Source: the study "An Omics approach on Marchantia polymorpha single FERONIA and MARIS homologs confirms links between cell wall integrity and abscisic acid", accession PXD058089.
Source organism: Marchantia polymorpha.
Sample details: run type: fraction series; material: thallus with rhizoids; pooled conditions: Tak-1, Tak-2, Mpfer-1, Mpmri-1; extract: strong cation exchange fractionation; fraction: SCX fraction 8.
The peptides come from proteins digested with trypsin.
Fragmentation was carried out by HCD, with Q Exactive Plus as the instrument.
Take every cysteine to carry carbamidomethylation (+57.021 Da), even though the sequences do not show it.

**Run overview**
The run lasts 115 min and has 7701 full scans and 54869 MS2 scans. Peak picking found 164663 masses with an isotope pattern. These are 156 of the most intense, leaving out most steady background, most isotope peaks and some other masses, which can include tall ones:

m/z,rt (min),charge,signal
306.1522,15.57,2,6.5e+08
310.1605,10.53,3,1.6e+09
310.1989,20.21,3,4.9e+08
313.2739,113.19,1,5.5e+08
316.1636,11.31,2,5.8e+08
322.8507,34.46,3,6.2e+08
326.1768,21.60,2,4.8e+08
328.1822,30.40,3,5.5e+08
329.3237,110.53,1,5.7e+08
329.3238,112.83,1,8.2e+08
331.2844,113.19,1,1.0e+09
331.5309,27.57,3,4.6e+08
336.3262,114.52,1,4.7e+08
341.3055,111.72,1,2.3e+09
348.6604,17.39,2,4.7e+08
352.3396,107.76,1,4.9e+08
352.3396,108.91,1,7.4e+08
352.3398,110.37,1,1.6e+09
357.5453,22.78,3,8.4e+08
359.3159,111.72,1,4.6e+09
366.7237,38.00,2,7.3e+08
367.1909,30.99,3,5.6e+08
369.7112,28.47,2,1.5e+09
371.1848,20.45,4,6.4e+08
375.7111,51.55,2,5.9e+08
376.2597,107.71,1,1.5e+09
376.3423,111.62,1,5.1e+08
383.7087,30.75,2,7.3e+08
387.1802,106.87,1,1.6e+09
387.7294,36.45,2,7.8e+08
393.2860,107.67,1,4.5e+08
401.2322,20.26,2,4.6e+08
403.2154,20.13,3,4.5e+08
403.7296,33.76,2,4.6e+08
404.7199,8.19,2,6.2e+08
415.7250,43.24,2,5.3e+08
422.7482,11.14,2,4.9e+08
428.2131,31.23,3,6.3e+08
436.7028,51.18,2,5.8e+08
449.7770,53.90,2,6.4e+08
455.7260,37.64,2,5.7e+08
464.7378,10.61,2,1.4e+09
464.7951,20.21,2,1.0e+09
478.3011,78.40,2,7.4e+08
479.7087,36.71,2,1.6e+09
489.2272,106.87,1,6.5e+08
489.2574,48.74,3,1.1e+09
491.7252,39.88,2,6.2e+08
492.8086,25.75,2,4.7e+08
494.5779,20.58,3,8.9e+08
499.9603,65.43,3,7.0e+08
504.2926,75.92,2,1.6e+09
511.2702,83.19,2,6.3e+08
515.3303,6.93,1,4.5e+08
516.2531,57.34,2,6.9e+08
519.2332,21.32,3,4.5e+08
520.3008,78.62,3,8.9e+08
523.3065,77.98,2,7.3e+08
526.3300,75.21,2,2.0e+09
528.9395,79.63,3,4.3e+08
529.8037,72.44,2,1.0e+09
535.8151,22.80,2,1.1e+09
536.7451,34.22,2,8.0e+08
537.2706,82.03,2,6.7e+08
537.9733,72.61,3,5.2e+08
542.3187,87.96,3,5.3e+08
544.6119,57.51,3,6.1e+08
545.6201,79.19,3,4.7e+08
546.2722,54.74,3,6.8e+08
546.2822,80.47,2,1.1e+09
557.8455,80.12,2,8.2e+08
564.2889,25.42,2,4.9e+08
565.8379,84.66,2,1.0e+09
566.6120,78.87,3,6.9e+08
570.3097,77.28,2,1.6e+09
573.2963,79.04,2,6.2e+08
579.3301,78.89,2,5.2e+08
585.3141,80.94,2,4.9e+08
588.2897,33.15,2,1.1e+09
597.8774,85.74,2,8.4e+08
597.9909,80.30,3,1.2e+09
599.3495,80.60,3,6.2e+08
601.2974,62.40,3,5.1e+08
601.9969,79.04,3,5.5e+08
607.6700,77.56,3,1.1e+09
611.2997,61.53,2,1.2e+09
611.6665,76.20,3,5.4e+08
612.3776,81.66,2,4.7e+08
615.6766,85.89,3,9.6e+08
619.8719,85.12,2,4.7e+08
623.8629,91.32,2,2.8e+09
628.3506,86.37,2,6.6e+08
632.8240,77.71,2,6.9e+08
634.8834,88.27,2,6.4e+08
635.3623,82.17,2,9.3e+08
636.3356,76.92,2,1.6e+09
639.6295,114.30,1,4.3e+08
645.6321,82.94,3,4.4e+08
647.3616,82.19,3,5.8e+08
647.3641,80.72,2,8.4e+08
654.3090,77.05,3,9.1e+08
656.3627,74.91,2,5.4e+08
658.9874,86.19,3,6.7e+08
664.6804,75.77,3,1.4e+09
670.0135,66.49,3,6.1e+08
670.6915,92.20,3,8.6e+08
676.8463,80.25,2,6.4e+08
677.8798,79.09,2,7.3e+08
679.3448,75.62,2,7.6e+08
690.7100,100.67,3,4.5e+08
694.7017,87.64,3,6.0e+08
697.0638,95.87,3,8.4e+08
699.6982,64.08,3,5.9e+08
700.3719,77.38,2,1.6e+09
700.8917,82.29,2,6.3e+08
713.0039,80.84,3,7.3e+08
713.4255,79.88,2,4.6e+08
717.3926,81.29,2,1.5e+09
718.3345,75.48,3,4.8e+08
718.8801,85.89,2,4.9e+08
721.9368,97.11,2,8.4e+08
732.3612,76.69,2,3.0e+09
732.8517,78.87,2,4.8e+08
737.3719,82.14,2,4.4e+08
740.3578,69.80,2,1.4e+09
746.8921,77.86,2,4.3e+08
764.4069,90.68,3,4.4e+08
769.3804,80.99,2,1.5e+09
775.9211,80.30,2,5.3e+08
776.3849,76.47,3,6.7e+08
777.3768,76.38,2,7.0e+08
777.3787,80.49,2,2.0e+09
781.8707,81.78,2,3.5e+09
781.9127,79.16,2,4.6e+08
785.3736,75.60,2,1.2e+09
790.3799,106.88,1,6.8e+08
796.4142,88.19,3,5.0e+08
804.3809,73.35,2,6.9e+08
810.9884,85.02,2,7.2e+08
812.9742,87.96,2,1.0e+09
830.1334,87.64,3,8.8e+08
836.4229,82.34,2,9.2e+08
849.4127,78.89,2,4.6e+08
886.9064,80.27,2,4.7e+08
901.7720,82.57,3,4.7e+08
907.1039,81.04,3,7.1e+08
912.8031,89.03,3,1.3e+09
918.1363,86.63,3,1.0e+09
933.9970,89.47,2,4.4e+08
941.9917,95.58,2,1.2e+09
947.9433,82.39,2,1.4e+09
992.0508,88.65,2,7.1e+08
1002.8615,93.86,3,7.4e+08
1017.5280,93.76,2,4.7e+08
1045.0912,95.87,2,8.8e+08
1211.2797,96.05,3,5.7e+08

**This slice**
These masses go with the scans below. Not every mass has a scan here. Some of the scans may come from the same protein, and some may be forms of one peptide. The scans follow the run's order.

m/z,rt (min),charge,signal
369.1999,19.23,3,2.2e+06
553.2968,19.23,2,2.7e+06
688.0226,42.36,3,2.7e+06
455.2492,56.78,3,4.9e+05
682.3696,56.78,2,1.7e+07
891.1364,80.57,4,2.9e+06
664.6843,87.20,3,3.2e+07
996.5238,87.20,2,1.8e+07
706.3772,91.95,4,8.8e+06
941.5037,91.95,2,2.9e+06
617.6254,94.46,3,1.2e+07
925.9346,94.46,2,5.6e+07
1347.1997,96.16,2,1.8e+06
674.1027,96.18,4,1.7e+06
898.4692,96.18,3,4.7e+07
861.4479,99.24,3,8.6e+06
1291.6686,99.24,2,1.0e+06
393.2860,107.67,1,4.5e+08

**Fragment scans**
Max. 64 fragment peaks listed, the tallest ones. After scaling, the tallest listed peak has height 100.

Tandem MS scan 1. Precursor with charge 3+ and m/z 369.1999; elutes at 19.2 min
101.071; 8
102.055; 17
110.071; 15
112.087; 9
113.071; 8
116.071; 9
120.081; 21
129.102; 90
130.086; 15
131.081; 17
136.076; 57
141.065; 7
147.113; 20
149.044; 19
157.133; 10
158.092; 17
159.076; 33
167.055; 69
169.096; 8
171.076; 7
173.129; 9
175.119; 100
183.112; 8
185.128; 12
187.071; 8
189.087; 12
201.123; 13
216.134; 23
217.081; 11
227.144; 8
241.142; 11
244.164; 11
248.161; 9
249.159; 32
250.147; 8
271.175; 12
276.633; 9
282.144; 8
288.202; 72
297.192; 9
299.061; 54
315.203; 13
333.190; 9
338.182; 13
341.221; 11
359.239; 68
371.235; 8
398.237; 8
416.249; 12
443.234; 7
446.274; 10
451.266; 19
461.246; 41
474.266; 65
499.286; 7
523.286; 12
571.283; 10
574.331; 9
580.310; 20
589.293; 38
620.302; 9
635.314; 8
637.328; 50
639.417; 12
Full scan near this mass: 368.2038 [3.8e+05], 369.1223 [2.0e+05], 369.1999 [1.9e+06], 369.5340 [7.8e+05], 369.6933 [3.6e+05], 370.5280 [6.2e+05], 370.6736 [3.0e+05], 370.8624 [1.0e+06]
Peak annotations: 175.119 y(1) +R, 288.202 y(2) +L, 359.239 y(3) +A, 474.266 y(4) +D, 589.293 y(5) +D, 216.134 b(2) +SK, 315.203 b(3) +V, 416.249 b(4) +T, 158.092 y(1)-17, 271.175 y(2)-17, 571.283 y(5)-18, 297.192 b(3)-18, 398.237 b(4)-18, 499.286 b(5)-18, 250.147 b(5)-18^2, 112.087 immonium R-17
Best hit: SKVTTDDALR
ID confidence: very strong, 99%
Protein: NAD(P)-binding domain-containing protein (AXG93_960s1210, A0A176VIE5)

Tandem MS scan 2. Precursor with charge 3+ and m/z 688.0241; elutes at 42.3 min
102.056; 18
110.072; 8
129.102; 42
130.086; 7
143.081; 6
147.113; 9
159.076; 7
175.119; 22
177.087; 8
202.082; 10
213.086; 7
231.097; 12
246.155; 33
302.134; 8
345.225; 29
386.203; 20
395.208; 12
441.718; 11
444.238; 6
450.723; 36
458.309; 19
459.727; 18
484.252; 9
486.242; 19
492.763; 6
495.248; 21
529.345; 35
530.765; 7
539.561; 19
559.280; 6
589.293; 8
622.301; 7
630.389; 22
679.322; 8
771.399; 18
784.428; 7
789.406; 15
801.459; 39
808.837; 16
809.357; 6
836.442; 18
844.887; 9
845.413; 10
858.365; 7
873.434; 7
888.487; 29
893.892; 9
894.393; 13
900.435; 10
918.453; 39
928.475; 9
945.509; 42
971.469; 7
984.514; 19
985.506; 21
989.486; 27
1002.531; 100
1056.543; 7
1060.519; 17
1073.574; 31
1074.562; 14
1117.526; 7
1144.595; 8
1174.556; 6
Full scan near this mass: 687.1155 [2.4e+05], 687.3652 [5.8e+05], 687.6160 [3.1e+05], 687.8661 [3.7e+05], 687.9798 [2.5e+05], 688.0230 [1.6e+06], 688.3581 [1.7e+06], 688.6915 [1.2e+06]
Peak annotations: 175.119 y(1) +R, 246.155 y(2) +A, 345.225 y(3) +V, 458.309 y(4) +L, 529.345 y(5) +A, 630.389 y(6) +T, 801.459 y(8) +NG, 888.487 y(9) +S, 945.509 y(10) +G, 1002.531 y(11) +G, 1073.574 y(12) +A, 1144.595 y(13) +A, 589.293 b(7), 789.406 b(9) +VT, 395.208 b(9)^2, 918.453 b(10) +E, 459.727 b(10)^2, 989.486 b(11) +A, 495.248 b(11)^2, 1060.519 b(12) +A, 530.765 b(12)^2, 559.280 b(13)^2 +G, 1174.556 b(14) +G, 784.428 y(8)-17, 928.475 y(10)-17, 984.514 y(11)-18, 985.506 y(11)-17, 492.763 y(11)-18^2, 1056.543 y(12)-17, 771.399 b(9)-18, 386.203 b(9)-18^2, 900.435 b(10)-18, 450.723 b(10)-18^2, 971.469 b(11)-18, 486.242 b(11)-18^2, 622.301 b(15)-18^2, 679.322 b(16)-18^2, 143.081 internal-AA, 159.076 internal-SA, 202.082 internal-SN, 213.086 internal-TE-18, 231.097 internal-TE, 302.134 internal-TEA, 102.056 immonium E
Best hit: KSAGSGTVTEAAGGSNGTALVAR
ID confidence: very strong, 99%
Protein: NAD(P)-binding domain-containing protein (AXG93_960s1210, A0A176VIE5)

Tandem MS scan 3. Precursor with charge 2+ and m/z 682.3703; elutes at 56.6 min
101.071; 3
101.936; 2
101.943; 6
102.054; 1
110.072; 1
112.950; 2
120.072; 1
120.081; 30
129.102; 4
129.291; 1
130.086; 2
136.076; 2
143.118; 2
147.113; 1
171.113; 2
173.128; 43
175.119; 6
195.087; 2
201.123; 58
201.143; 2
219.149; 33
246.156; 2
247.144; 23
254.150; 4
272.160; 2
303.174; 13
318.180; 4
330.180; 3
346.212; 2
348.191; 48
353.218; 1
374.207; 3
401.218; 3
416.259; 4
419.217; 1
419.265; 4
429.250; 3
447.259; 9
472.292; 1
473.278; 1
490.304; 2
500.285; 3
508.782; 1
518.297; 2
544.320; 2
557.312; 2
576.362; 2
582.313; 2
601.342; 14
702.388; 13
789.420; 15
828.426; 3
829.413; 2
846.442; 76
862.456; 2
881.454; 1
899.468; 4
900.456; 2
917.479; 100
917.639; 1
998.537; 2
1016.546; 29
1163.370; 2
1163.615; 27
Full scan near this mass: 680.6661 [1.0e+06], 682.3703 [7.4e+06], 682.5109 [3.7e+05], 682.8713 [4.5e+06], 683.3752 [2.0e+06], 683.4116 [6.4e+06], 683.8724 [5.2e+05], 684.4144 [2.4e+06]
Peak annotations: 175.119 y(1) +R, 246.156 y(2) +A, 303.174 y(3) +G, 416.259 y(4) +I, 544.320 y(5) +Q, 601.342 y(6) +G, 702.388 y(7) +T, 789.420 y(8) +S, 846.442 y(9) +G, 917.479 y(10) +A, 1016.546 y(11) +V, 508.782 y(11)^2, 1163.615 y(12) +F, 582.313 y(12)^2, 201.123 b(2) +TV, 348.191 b(3) +F, 447.259 b(4) +V, 518.297 b(5) +A, 828.426 y(9)-18, 829.413 y(9)-17, 899.468 y(10)-18, 900.456 y(10)-17, 998.537 y(11)-18, 330.180 b(3)-18, 429.250 b(4)-18, 500.285 b(5)-18, 557.312 b(6)-18, 173.128 a(2), 419.265 a(4), 490.304 a(5), 143.118 internal-VA-28, 171.113 internal-VA, 219.149 internal-VF-28, 247.144 internal-VF, 318.180 internal-FVA, 346.212 internal-VFV, 101.071 immonium Q, 120.081 immonium F
Best hit: TVFVAGSTGQIGAR
ID confidence: very strong, 99%
Protein: NAD(P)-binding domain-containing protein (AXG93_960s1210, A0A176VIE5)

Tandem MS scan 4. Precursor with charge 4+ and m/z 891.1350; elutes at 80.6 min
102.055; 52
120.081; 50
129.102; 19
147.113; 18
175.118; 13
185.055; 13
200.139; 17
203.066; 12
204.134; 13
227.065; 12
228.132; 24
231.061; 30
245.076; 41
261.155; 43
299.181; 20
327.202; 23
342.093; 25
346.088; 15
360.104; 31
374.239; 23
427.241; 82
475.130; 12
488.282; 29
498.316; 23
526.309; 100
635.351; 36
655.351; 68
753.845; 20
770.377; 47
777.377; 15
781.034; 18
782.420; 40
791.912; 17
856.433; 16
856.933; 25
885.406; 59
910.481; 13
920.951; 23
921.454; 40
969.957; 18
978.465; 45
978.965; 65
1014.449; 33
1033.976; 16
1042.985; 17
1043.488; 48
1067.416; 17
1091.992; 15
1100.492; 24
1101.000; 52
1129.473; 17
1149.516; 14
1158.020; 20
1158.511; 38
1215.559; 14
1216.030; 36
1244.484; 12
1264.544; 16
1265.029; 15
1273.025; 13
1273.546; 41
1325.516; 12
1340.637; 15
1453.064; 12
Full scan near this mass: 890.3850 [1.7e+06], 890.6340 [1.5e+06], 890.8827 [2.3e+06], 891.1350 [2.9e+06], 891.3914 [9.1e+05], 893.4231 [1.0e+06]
Peak annotations: 147.113 y(1) +K, 204.134 y(2) +G, 261.155 y(3) +G, 374.239 y(4) +L, 488.282 y(5) +N, 635.351 y(6) +F, 782.420 y(7) +F, 910.481 y(8) +Q, 791.912 y(14)^2, 856.433 y(15)^2 +E, 920.951 y(16)^2 +E, 978.465 y(17)^2 +D, 1042.985 y(18)^2 +E, 1100.492 y(19)^2 +D, 1158.020 y(20)^2 +D, 299.181 b(3) +RAA, 427.241 b(4) +Q, 526.309 b(5) +V, 655.351 b(6) +E, 770.377 b(7) +D, 885.406 b(8) +D, 1014.449 b(9) +E, 1129.473 b(10) +D, 129.102 y(1)-18, 969.957 y(17)-17^2, 1033.976 y(18)-18^2, 1091.992 y(19)-17^2, 498.316 a(5), 200.139 internal-QV-28, 203.066 internal-DD-28, 227.065 internal-ED-18, 228.132 internal-QV, 231.061 internal-DD, 245.076 internal-ED, 342.093 internal-EDD-18, 346.088 internal-DDD, 360.104 internal-EDD, 475.130 internal-DDED, 102.055 immonium E, 120.081 immonium F, 856.933 y(15)^2 isotope, 921.454 y(16)^2 isotope, 978.965 y(17)^2 isotope, 1043.488 y(18)^2 isotope, 1101.000 y(19)^2 isotope, 1158.511 y(20)^2 isotope
Best hit: RAAQVEDDEDDDDEDEERPNFGTQFFNLGGK at M+3
ID confidence: strong, 95%
Protein: NAD(P)-binding domain-containing protein (AXG93_960s1210, A0A176VIE5)

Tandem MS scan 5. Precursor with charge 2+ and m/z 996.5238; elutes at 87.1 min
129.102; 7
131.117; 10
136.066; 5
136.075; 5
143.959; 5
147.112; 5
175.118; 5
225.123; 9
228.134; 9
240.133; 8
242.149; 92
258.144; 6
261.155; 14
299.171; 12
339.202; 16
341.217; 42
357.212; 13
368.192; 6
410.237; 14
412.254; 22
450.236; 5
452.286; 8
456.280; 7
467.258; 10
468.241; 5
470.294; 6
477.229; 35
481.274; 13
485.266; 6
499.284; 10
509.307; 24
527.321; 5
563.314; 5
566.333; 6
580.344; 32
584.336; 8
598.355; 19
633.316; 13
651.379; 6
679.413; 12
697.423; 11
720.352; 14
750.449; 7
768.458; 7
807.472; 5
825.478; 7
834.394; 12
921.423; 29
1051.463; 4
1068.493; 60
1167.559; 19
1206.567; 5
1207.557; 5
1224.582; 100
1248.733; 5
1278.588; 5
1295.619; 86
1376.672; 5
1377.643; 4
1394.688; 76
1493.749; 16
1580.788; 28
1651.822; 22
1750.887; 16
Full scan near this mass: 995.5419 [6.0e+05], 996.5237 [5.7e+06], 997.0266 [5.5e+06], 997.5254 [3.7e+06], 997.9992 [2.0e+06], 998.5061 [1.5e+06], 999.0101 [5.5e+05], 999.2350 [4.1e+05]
Peak annotations: 147.112 y(1) +K, 261.155 y(2) +N, 477.229 y(4) +SE, 633.316 y(6) +GV, 720.352 y(7) +S, 834.394 y(8) +N, 921.423 y(9) +S, 1068.493 y(10) +F, 1167.559 y(11) +V, 1224.582 y(12) +G, 1295.619 y(13) +A, 1394.688 y(14) +V, 1493.749 y(15) +V, 1580.788 y(16) +S, 1651.822 y(17) +A, 1750.887 y(18) +V, 242.149 b(2) +IQ, 341.217 b(3) +V, 412.254 b(4) +A, 499.284 b(5) +S, 598.355 b(6) +V, 697.423 b(7) +V, 768.458 b(8) +A, 825.478 b(9) +G, 129.102 y(1)-18, 1051.463 y(10)-17, 1206.567 y(12)-18, 1207.557 y(12)-17, 1278.588 y(13)-17, 1376.672 y(14)-18, 225.123 b(2)-17, 481.274 b(5)-18, 580.344 b(6)-18, 679.413 b(7)-18, 750.449 b(8)-18, 807.472 b(9)-18, 228.134 internal-QV, 240.133 internal-VAS-18, 258.144 internal-VAS, 299.171 internal-QVA, 357.212 internal-VASV
Best hit: IQVASVVAGVFSNSGVSENK
ID confidence: very strong, 99%
Protein: NAD(P)-binding domain-containing protein (AXG93_960s1210, A0A176VIE5)

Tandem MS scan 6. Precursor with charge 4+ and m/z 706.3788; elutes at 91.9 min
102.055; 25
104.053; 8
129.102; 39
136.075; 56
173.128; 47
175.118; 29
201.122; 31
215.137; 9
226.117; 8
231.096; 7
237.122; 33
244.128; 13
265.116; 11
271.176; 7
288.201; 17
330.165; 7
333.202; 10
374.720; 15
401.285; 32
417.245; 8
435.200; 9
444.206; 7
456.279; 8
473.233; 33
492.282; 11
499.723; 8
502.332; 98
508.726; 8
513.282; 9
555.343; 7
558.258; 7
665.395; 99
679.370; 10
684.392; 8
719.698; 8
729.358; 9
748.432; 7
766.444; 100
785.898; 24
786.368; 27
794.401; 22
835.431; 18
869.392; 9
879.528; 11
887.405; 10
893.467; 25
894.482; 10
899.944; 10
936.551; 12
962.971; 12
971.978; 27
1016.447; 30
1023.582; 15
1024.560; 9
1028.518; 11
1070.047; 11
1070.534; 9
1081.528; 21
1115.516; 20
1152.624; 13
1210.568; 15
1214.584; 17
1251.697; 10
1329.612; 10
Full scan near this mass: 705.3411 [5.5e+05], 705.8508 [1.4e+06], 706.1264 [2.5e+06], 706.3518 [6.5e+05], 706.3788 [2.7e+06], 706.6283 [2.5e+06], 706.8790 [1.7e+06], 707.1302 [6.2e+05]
Peak annotations: 175.118 y(1) +R, 288.201 y(2) +I, 401.285 y(3) +I, 502.332 y(4) +T, 665.395 y(5) +Y, 333.202 y(5)^2, 766.444 y(6) +T, 879.528 y(7) +L, 936.551 y(8) +G, 1023.582 y(9) +S, 1152.624 y(10) +E, 1251.697 y(11) +V, 679.370 y(18)^3, 473.233 b(4), 237.122 b(4)^2, 887.405 b(8), 444.206 b(8)^2, 1016.447 b(9) +E, 508.726 b(9)^2, 1115.516 b(10) +V, 558.258 b(10)^2, 1214.584 b(11) +V, 1329.612 b(12) +D, 729.358 b(13)^2 +K, 785.898 b(14)^2 +I, 835.431 b(15)^2 +V, 899.944 b(16)^2 +E, 971.978 b(18)^2 +SG, 1028.518 b(19)^2 +L, 719.698 b(20)^3 +T, 271.176 y(2)-17, 748.432 y(6)-18, 374.720 y(6)-18^2, 226.117 b(2)-17, 869.392 b(8)-18, 435.200 b(8)-18^2, 499.723 b(9)-18^2, 962.971 b(18)-18^2, 1070.047 b(20)-18^2, 1070.534 b(20)-17^2, 215.137 internal-LT, 231.096 internal-TE, 244.128 internal-DK, 265.116 internal-TY, 330.165 internal-TEV, 456.279 internal-VDKI, 102.055 immonium E, 136.075 immonium Y
Best hit: KNTEPSETEVVDKIVESGLTYTIIR at M+1
ID confidence: very strong, 99%
Protein: NAD(P)-binding domain-containing protein (AXG93_960s1210, A0A176VIE5)

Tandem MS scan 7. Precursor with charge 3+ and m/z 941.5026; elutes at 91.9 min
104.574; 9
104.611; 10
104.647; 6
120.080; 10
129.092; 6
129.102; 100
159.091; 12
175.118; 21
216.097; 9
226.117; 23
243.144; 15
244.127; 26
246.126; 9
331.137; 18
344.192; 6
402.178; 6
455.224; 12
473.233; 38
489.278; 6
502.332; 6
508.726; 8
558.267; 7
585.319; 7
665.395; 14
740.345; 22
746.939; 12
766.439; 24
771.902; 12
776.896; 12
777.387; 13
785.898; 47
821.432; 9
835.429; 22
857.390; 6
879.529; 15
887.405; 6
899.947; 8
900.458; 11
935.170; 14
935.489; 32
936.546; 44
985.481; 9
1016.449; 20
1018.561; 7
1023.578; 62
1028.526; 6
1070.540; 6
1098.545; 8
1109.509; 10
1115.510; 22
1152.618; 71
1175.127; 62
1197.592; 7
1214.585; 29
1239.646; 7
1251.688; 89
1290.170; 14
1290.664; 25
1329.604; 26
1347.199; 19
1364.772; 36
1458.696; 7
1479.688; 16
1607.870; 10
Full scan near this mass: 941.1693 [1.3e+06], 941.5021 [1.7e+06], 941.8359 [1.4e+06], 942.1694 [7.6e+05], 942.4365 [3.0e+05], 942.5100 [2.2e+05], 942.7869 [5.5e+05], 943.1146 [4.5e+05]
Peak annotations: 175.118 y(1) +R, 502.332 y(4) +TII, 665.395 y(5) +Y, 766.439 y(6) +T, 879.529 y(7) +L, 936.546 y(8) +G, 1023.578 y(9) +S, 1152.618 y(10) +E, 1251.688 y(11) +V, 1364.772 y(12) +I, 746.939 y(13)^2 +K, 1018.561 y(18)^2, 1175.127 y(21)^2 +PSE, 1239.646 y(22)^2 +E, 1290.170 y(23)^2 +T, 1347.199 y(24)^2 +N, 243.144 b(2) +KN, 344.192 b(3) +T, 473.233 b(4) +E, 887.405 b(8), 1016.449 b(9) +E, 508.726 b(9)^2, 1115.510 b(10) +V, 558.267 b(10)^2, 1214.585 b(11) +V, 1329.604 b(12) +D, 785.898 b(14)^2 +KI, 835.429 b(15)^2 +V, 899.947 b(16)^2 +E, 1028.526 b(19)^2 +SGL, 226.117 b(2)-17, 455.224 b(4)-18, 776.896 b(14)-18^2, 777.387 b(14)-17^2, 1070.540 b(20)-17^2, 935.489 precursor-17^3, 216.097 internal-NT, 244.127 internal-DK, 1290.664 y(23)^2 isotope
Best hit: KNTEPSETEVVDKIVESGLTYTIIR at M+1
ID confidence: very strong, 99%
Protein: NAD(P)-binding domain-containing protein (AXG93_960s1210, A0A176VIE5)

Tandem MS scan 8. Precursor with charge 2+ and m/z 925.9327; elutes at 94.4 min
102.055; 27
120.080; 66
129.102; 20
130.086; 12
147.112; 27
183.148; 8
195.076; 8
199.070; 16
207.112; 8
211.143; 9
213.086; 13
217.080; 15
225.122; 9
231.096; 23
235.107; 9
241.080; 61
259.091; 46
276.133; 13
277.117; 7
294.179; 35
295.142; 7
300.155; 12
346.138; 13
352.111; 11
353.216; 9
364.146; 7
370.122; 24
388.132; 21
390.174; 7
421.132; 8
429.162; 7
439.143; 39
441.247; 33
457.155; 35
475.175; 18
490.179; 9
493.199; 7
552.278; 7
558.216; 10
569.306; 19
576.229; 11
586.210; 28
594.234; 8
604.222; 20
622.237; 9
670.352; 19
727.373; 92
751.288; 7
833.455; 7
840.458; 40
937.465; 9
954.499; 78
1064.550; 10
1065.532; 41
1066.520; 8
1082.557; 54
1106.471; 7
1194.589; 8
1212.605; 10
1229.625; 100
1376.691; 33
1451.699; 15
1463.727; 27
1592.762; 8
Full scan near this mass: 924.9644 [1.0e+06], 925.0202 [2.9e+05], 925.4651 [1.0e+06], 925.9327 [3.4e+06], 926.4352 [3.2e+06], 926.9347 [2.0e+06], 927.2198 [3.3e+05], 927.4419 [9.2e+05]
Peak annotations: 147.112 y(1) +K, 294.179 y(2) +F, 441.247 y(3) +F, 569.306 y(4) +Q, 670.352 y(5) +T, 727.373 y(6) +G, 840.458 y(7) +L, 954.499 y(8) +N, 1082.557 y(9) +Q, 1229.625 y(10) +F, 1376.691 y(11) +F, 1463.727 y(12) +S, 1592.762 y(13) +E, 259.091 b(2) +EE, 388.132 b(3) +E, 622.237 b(5) +SF, 129.102 y(1)-18, 130.086 y(1)-17, 552.278 y(4)-17, 937.465 y(8)-17, 1064.550 y(9)-18, 1065.532 y(9)-17, 1212.605 y(10)-17, 241.080 b(2)-18, 370.122 b(3)-18, 457.155 b(4)-18, 604.222 b(5)-18, 751.288 b(6)-18, 1106.471 b(9)-18, 102.055 a(1), 231.096 a(2), 594.234 a(5), 199.070 internal-ES-18, 207.112 internal-SF-28, 217.080 internal-ES, 235.107 internal-SF, 276.133 internal-FQ, 295.142 internal-FF, 346.138 internal-ESF-18, 364.146 internal-ESF, 390.174 internal-FQN, 120.080 immonium F
Best hit: EEESFFQNLGTQFFK
ID confidence: very strong, 99%
Protein: NAD(P)-binding domain-containing protein (AXG93_960s1210, A0A176VIE5)

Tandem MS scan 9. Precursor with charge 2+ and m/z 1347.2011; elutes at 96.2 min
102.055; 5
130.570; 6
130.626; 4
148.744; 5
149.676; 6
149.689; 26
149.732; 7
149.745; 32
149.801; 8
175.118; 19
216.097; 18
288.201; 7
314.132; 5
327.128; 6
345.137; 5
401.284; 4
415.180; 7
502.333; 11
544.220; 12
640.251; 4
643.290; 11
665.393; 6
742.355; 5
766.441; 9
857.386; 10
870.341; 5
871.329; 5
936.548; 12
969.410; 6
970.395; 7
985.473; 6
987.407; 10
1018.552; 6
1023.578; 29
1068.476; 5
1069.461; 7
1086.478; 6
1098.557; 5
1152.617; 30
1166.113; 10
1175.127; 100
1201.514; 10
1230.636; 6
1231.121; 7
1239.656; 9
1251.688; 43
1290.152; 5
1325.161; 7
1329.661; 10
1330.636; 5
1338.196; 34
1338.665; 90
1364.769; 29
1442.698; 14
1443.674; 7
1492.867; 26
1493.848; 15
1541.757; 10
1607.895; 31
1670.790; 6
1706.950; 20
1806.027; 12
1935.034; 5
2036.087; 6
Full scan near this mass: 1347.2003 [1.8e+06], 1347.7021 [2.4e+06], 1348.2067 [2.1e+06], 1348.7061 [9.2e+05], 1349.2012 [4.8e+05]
Peak annotations: 175.118 y(1) +R, 288.201 y(2) +I, 401.284 y(3) +I, 502.333 y(4) +T, 665.393 y(5) +Y, 766.441 y(6) +T, 936.548 y(8) +GL, 1023.578 y(9) +S, 1152.617 y(10) +E, 1251.688 y(11) +V, 1364.769 y(12) +I, 1492.867 y(13) +K, 1607.895 y(14) +D, 1706.950 y(15) +V, 1806.027 y(16) +V, 1935.034 y(17) +E, 2036.087 y(18) +T, 1018.552 y(18)^2, 1175.127 y(21)^2 +PSE, 1239.656 y(22)^2 +E, 1290.152 y(23)^2 +T, 216.097 b(2) +NT, 345.137 b(3) +E, 987.407 b(9), 1086.478 b(10) +V, 1201.514 b(11) +D, 1442.698 b(13) +KI, 1541.757 b(14) +V, 1670.790 b(15) +E, 1166.113 y(21)-18^2, 1230.636 y(22)-18^2, 1231.121 y(22)-17^2, 327.128 b(3)-18, 640.251 b(6)-18, 870.341 b(8)-18, 871.329 b(8)-17, 969.410 b(9)-18, 970.395 b(9)-17, 1068.476 b(10)-18, 1069.461 b(10)-17, 1338.196 precursor-18^2, 1338.665 precursor-17^2, 314.132 internal-EPS, 415.180 internal-TEPS, 544.220 internal-PSETE, 643.290 internal-PSETEV, 102.055 immonium E
Best hit: NTEPSETEVVDKIVESGLTYTIIR
ID confidence: very strong, 99%
Protein: NAD(P)-binding domain-containing protein (AXG93_960s1210, A0A176VIE5)

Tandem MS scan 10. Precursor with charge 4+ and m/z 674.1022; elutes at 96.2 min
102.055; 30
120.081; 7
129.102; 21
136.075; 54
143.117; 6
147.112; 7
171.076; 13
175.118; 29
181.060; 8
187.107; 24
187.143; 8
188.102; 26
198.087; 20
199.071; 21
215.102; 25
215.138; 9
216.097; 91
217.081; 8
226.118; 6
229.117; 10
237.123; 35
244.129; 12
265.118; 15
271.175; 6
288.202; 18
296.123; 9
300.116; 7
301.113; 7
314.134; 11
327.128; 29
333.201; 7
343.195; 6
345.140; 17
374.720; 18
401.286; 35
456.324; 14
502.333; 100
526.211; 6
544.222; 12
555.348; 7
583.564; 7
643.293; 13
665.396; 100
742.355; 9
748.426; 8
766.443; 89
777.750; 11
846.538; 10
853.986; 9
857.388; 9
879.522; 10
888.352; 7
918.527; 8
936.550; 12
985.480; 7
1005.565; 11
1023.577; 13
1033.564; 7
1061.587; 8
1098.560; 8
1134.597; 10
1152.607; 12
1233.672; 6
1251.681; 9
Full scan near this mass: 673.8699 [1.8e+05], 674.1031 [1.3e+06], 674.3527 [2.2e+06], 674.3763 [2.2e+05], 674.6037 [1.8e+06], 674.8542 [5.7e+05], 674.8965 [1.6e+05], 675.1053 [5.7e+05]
The same neutral mass as scan 9, in a different charge state and at about the same time. Recurring here: scan 9's y(2), y(3), y(4), y(5), y(6), y(8), y(9) and y(11).
Peak annotations: 175.118 y(1) +R, 288.202 y(2) +I, 401.286 y(3) +I, 502.333 y(4) +T, 665.396 y(5) +Y, 333.201 y(5)^2, 766.443 y(6) +T, 879.522 y(7) +L, 936.550 y(8) +G, 1023.577 y(9) +S, 1251.681 y(11) +VE, 853.986 y(15)^2, 216.097 b(2) +NT, 345.140 b(3) +E, 888.352 b(8), 271.175 y(2)-17, 748.426 y(6)-18, 374.720 y(6)-18^2, 918.527 y(8)-18, 1005.565 y(9)-18, 1134.597 y(10)-18, 1233.672 y(11)-18, 198.087 b(2)-18, 199.071 b(2)-17, 327.128 b(3)-18, 188.102 a(2), 187.107 internal-VD-28, 187.143 internal-LT-28, 215.102 internal-VD, 215.138 internal-LT, 217.081 internal-SE, 229.117 internal-EV, 237.123 internal-TY-28, 244.129 internal-DK, 265.118 internal-TY, 296.123 internal-EPS-18, 314.134 internal-EPS, 343.195 internal-VDK, 544.222 internal-PSETE, 643.293 internal-PSETEV, 102.055 immonium E, 136.075 immonium Y
Best hit: NTEPSETEVVDKIVESGLTYTIIR
ID confidence: very strong, 99%
Protein: NAD(P)-binding domain-containing protein (AXG93_960s1210, A0A176VIE5)

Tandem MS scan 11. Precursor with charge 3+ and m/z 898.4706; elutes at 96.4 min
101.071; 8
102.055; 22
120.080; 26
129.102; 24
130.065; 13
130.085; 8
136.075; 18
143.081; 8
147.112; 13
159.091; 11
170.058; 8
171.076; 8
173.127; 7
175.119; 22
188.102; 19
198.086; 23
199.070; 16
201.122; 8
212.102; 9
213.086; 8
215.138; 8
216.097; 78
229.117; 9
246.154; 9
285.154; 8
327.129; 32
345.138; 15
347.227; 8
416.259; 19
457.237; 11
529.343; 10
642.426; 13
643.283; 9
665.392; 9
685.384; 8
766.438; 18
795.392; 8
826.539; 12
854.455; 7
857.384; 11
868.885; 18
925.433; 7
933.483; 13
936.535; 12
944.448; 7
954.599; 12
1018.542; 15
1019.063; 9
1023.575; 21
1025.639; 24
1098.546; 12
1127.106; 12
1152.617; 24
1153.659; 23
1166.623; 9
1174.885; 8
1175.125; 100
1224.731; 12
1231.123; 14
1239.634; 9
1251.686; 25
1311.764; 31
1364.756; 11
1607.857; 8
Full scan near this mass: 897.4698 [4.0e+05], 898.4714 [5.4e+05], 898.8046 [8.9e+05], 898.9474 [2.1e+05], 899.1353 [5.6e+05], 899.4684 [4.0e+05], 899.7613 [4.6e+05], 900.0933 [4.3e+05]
The same neutral mass as scan 9, in a different charge state and at about the same time. Shared peaks include that scan's y(6), y(8), y(9), y(10), y(11), y(12), y(21)^2 and y(22)^2.
Peak annotations: 175.119 y(1) +R, 665.392 y(5), 766.438 y(6) +T, 936.535 y(8) +GL, 1023.575 y(9) +S, 1152.617 y(10) +E, 1251.686 y(11) +V, 1364.756 y(12) +I, 1175.125 y(21)^2, 1239.634 y(22)^2 +E, 216.097 b(2) +NT, 345.138 b(3) +E, 1166.623 y(21)-17^2, 1231.123 y(22)-17^2, 198.086 b(2)-18, 199.070 b(2)-17, 327.129 b(3)-18, 188.102 a(2), 201.122 internal-EV-28, 215.138 internal-LT, 229.117 internal-EV, 102.055 immonium E, 136.075 immonium Y
Best hit: NTEPSETEVVDKIVESGLTYTIIR
ID confidence: strong, 90%
Protein: NAD(P)-binding domain-containing protein (AXG93_960s1210, A0A176VIE5)

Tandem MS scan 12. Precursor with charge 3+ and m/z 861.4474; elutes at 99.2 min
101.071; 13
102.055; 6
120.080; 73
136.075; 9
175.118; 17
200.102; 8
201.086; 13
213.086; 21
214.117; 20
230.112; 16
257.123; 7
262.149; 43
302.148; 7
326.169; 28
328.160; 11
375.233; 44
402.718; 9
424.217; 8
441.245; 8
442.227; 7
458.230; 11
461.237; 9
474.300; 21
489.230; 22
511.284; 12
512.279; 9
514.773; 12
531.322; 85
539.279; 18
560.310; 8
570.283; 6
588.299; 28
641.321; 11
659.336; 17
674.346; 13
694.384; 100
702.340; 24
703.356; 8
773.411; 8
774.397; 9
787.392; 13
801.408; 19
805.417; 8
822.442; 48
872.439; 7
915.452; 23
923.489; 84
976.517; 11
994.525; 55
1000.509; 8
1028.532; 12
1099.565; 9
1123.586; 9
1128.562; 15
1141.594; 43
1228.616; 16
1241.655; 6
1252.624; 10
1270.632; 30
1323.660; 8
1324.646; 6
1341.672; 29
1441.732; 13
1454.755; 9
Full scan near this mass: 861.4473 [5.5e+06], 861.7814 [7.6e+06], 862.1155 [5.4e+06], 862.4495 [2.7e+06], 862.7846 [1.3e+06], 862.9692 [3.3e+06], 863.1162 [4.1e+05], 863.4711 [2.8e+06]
Peak annotations: 175.118 y(1) +R, 262.149 y(2) +S, 375.233 y(3) +I, 474.300 y(4) +V, 531.322 y(5) +G, 694.384 y(6) +Y, 822.442 y(7) +Q, 923.489 y(8) +T, 994.525 y(9) +A, 1141.594 y(10) +F, 1270.632 y(11) +E, 1341.672 y(12) +A, 1454.755 y(13) +L, 214.117 b(3) +GGV, 539.279 b(6) +PDL, 702.340 b(7) +Y, 801.408 b(8) +V, 872.439 b(9) +A, 1000.509 b(10) +Q, 1128.562 b(11) +Q, 1241.655 b(12) +L, 1441.732 b(14) +AE, 805.417 y(7)-17, 402.718 y(7)-18^2, 976.517 y(9)-18, 1123.586 y(10)-18, 1252.624 y(11)-18, 1323.660 y(12)-18, 1324.646 y(12)-17, 511.284 a(6), 674.346 a(7), 773.411 a(8), 200.102 internal-AQ, 201.086 internal-AE, 213.086 internal-PD, 230.112 internal-TQ, 257.123 internal-QQ, 326.169 internal-PDL, 328.160 internal-AQQ, 441.245 internal-AQQL, 442.227 internal-QLAE, 461.237 internal-LAEF, 489.230 internal-PDLY, 588.299 internal-PDLYV, 659.336 internal-PDLYVA, 101.071 immonium Q, 102.055 immonium E, 120.080 immonium F, 136.075 immonium Y
Best hit: GGVPDLYVAQQLAEFATQYGVISR
ID confidence: very strong, 99%
Protein: NAD(P)-binding domain-containing protein (AXG93_960s1210, A0A176VIE5)

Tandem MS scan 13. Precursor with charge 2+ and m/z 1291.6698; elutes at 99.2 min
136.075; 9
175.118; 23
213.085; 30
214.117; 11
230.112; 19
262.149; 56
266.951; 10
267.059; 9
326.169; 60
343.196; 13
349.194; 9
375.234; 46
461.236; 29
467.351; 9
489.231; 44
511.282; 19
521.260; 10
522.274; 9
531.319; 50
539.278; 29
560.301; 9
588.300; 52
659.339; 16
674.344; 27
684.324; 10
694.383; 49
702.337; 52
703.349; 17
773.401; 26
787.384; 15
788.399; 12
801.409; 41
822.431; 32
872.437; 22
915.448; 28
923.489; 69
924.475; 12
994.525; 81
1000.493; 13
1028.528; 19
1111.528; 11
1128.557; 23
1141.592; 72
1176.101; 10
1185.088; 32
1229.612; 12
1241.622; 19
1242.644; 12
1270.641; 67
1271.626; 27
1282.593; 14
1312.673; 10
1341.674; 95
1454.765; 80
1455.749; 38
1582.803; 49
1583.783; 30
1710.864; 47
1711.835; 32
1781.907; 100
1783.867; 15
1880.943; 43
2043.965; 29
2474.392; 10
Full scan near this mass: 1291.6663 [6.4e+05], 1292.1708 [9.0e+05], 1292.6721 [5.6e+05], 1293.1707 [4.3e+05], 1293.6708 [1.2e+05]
The same neutral mass as scan 12, at another charge and at about the same time. Shared peaks include that scan's y(6), y(7), y(8), y(9), y(10), y(11), y(12) and y(13).
Peak annotations: 175.118 y(1) +R, 262.149 y(2) +S, 375.234 y(3) +I, 531.319 y(5) +GV, 694.383 y(6) +Y, 822.431 y(7) +Q, 923.489 y(8) +T, 994.525 y(9) +A, 1141.592 y(10) +F, 1270.641 y(11) +E, 1341.674 y(12) +A, 1454.765 y(13) +L, 1582.803 y(14) +Q, 1710.864 y(15) +Q, 1781.907 y(16) +A, 1880.943 y(17) +V, 1185.088 y(21)^2, 214.117 b(3) +GGV, 539.278 b(6) +PDL, 702.337 b(7) +Y, 801.409 b(8) +V, 872.437 b(9) +A, 1000.493 b(10) +Q, 1128.557 b(11) +Q, 1241.622 b(12) +L, 1312.673 b(13) +A, 1176.101 y(21)-18^2, 521.260 b(6)-18, 684.324 b(7)-18, 1111.528 b(11)-17, 511.282 a(6), 674.344 a(7), 213.085 internal-PD, 230.112 internal-TQ, 326.169 internal-PDL, 461.236 internal-LAEF, 489.231 internal-PDLY, 588.300 internal-PDLYV, 659.339 internal-PDLYVA, 136.075 immonium Y
Best hit: GGVPDLYVAQQLAEFATQYGVISR
ID confidence: very strong, 99%
Protein: NAD(P)-binding domain-containing protein (AXG93_960s1210, A0A176VIE5)

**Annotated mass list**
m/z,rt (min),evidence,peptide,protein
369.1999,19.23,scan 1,SKVTTDDALR,NAD(P)-binding domain-containing protein (A0A176VIE5)
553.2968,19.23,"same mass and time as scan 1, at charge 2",SKVTTDDALR,NAD(P)-binding domain-containing protein (A0A176VIE5)
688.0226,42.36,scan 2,KSAGSGTVTEAAGGSNGTALVAR,NAD(P)-binding domain-containing protein (A0A176VIE5)
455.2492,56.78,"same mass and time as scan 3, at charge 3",TVFVAGSTGQIGAR,NAD(P)-binding domain-containing protein (A0A176VIE5)
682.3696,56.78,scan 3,TVFVAGSTGQIGAR,NAD(P)-binding domain-containing protein (A0A176VIE5)
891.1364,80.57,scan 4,RAAQVEDDEDDDDEDEERPNFGTQFFNLGGK at M+3,NAD(P)-binding domain-containing protein (A0A176VIE5)
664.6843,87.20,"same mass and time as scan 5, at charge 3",IQVASVVAGVFSNSGVSENK,NAD(P)-binding domain-containing protein (A0A176VIE5)
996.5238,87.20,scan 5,IQVASVVAGVFSNSGVSENK,NAD(P)-binding domain-containing protein (A0A176VIE5)
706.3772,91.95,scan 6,KNTEPSETEVVDKIVESGLTYTIIR at M+1,NAD(P)-binding domain-containing protein (A0A176VIE5)
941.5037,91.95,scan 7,KNTEPSETEVVDKIVESGLTYTIIR at M+1,NAD(P)-binding domain-containing protein (A0A176VIE5)
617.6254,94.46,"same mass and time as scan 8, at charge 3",EEESFFQNLGTQFFK,NAD(P)-binding domain-containing protein (A0A176VIE5)
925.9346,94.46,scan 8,EEESFFQNLGTQFFK,NAD(P)-binding domain-containing protein (A0A176VIE5)
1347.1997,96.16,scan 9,NTEPSETEVVDKIVESGLTYTIIR,NAD(P)-binding domain-containing protein (A0A176VIE5)
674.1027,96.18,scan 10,NTEPSETEVVDKIVESGLTYTIIR,NAD(P)-binding domain-containing protein (A0A176VIE5)
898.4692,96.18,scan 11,NTEPSETEVVDKIVESGLTYTIIR,NAD(P)-binding domain-containing protein (A0A176VIE5)
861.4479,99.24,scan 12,GGVPDLYVAQQLAEFATQYGVISR,NAD(P)-binding domain-containing protein (A0A176VIE5)
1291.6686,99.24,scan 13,GGVPDLYVAQQLAEFATQYGVISR,NAD(P)-binding domain-containing protein (A0A176VIE5)
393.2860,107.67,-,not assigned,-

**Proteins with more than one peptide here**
- Scans 1, 2, 3, 4, 5, 6, 7, 8, 9, 10, 11, 12 and 13: 9 peptides of NAD(P)-binding domain-containing protein (AXG93_960s1210, A0A176VIE5). These scans cover residues 72-86, 114-144, 146-168, 190-203, 217-240, 282-291, 335-359 and 393-412 of its 630 residues.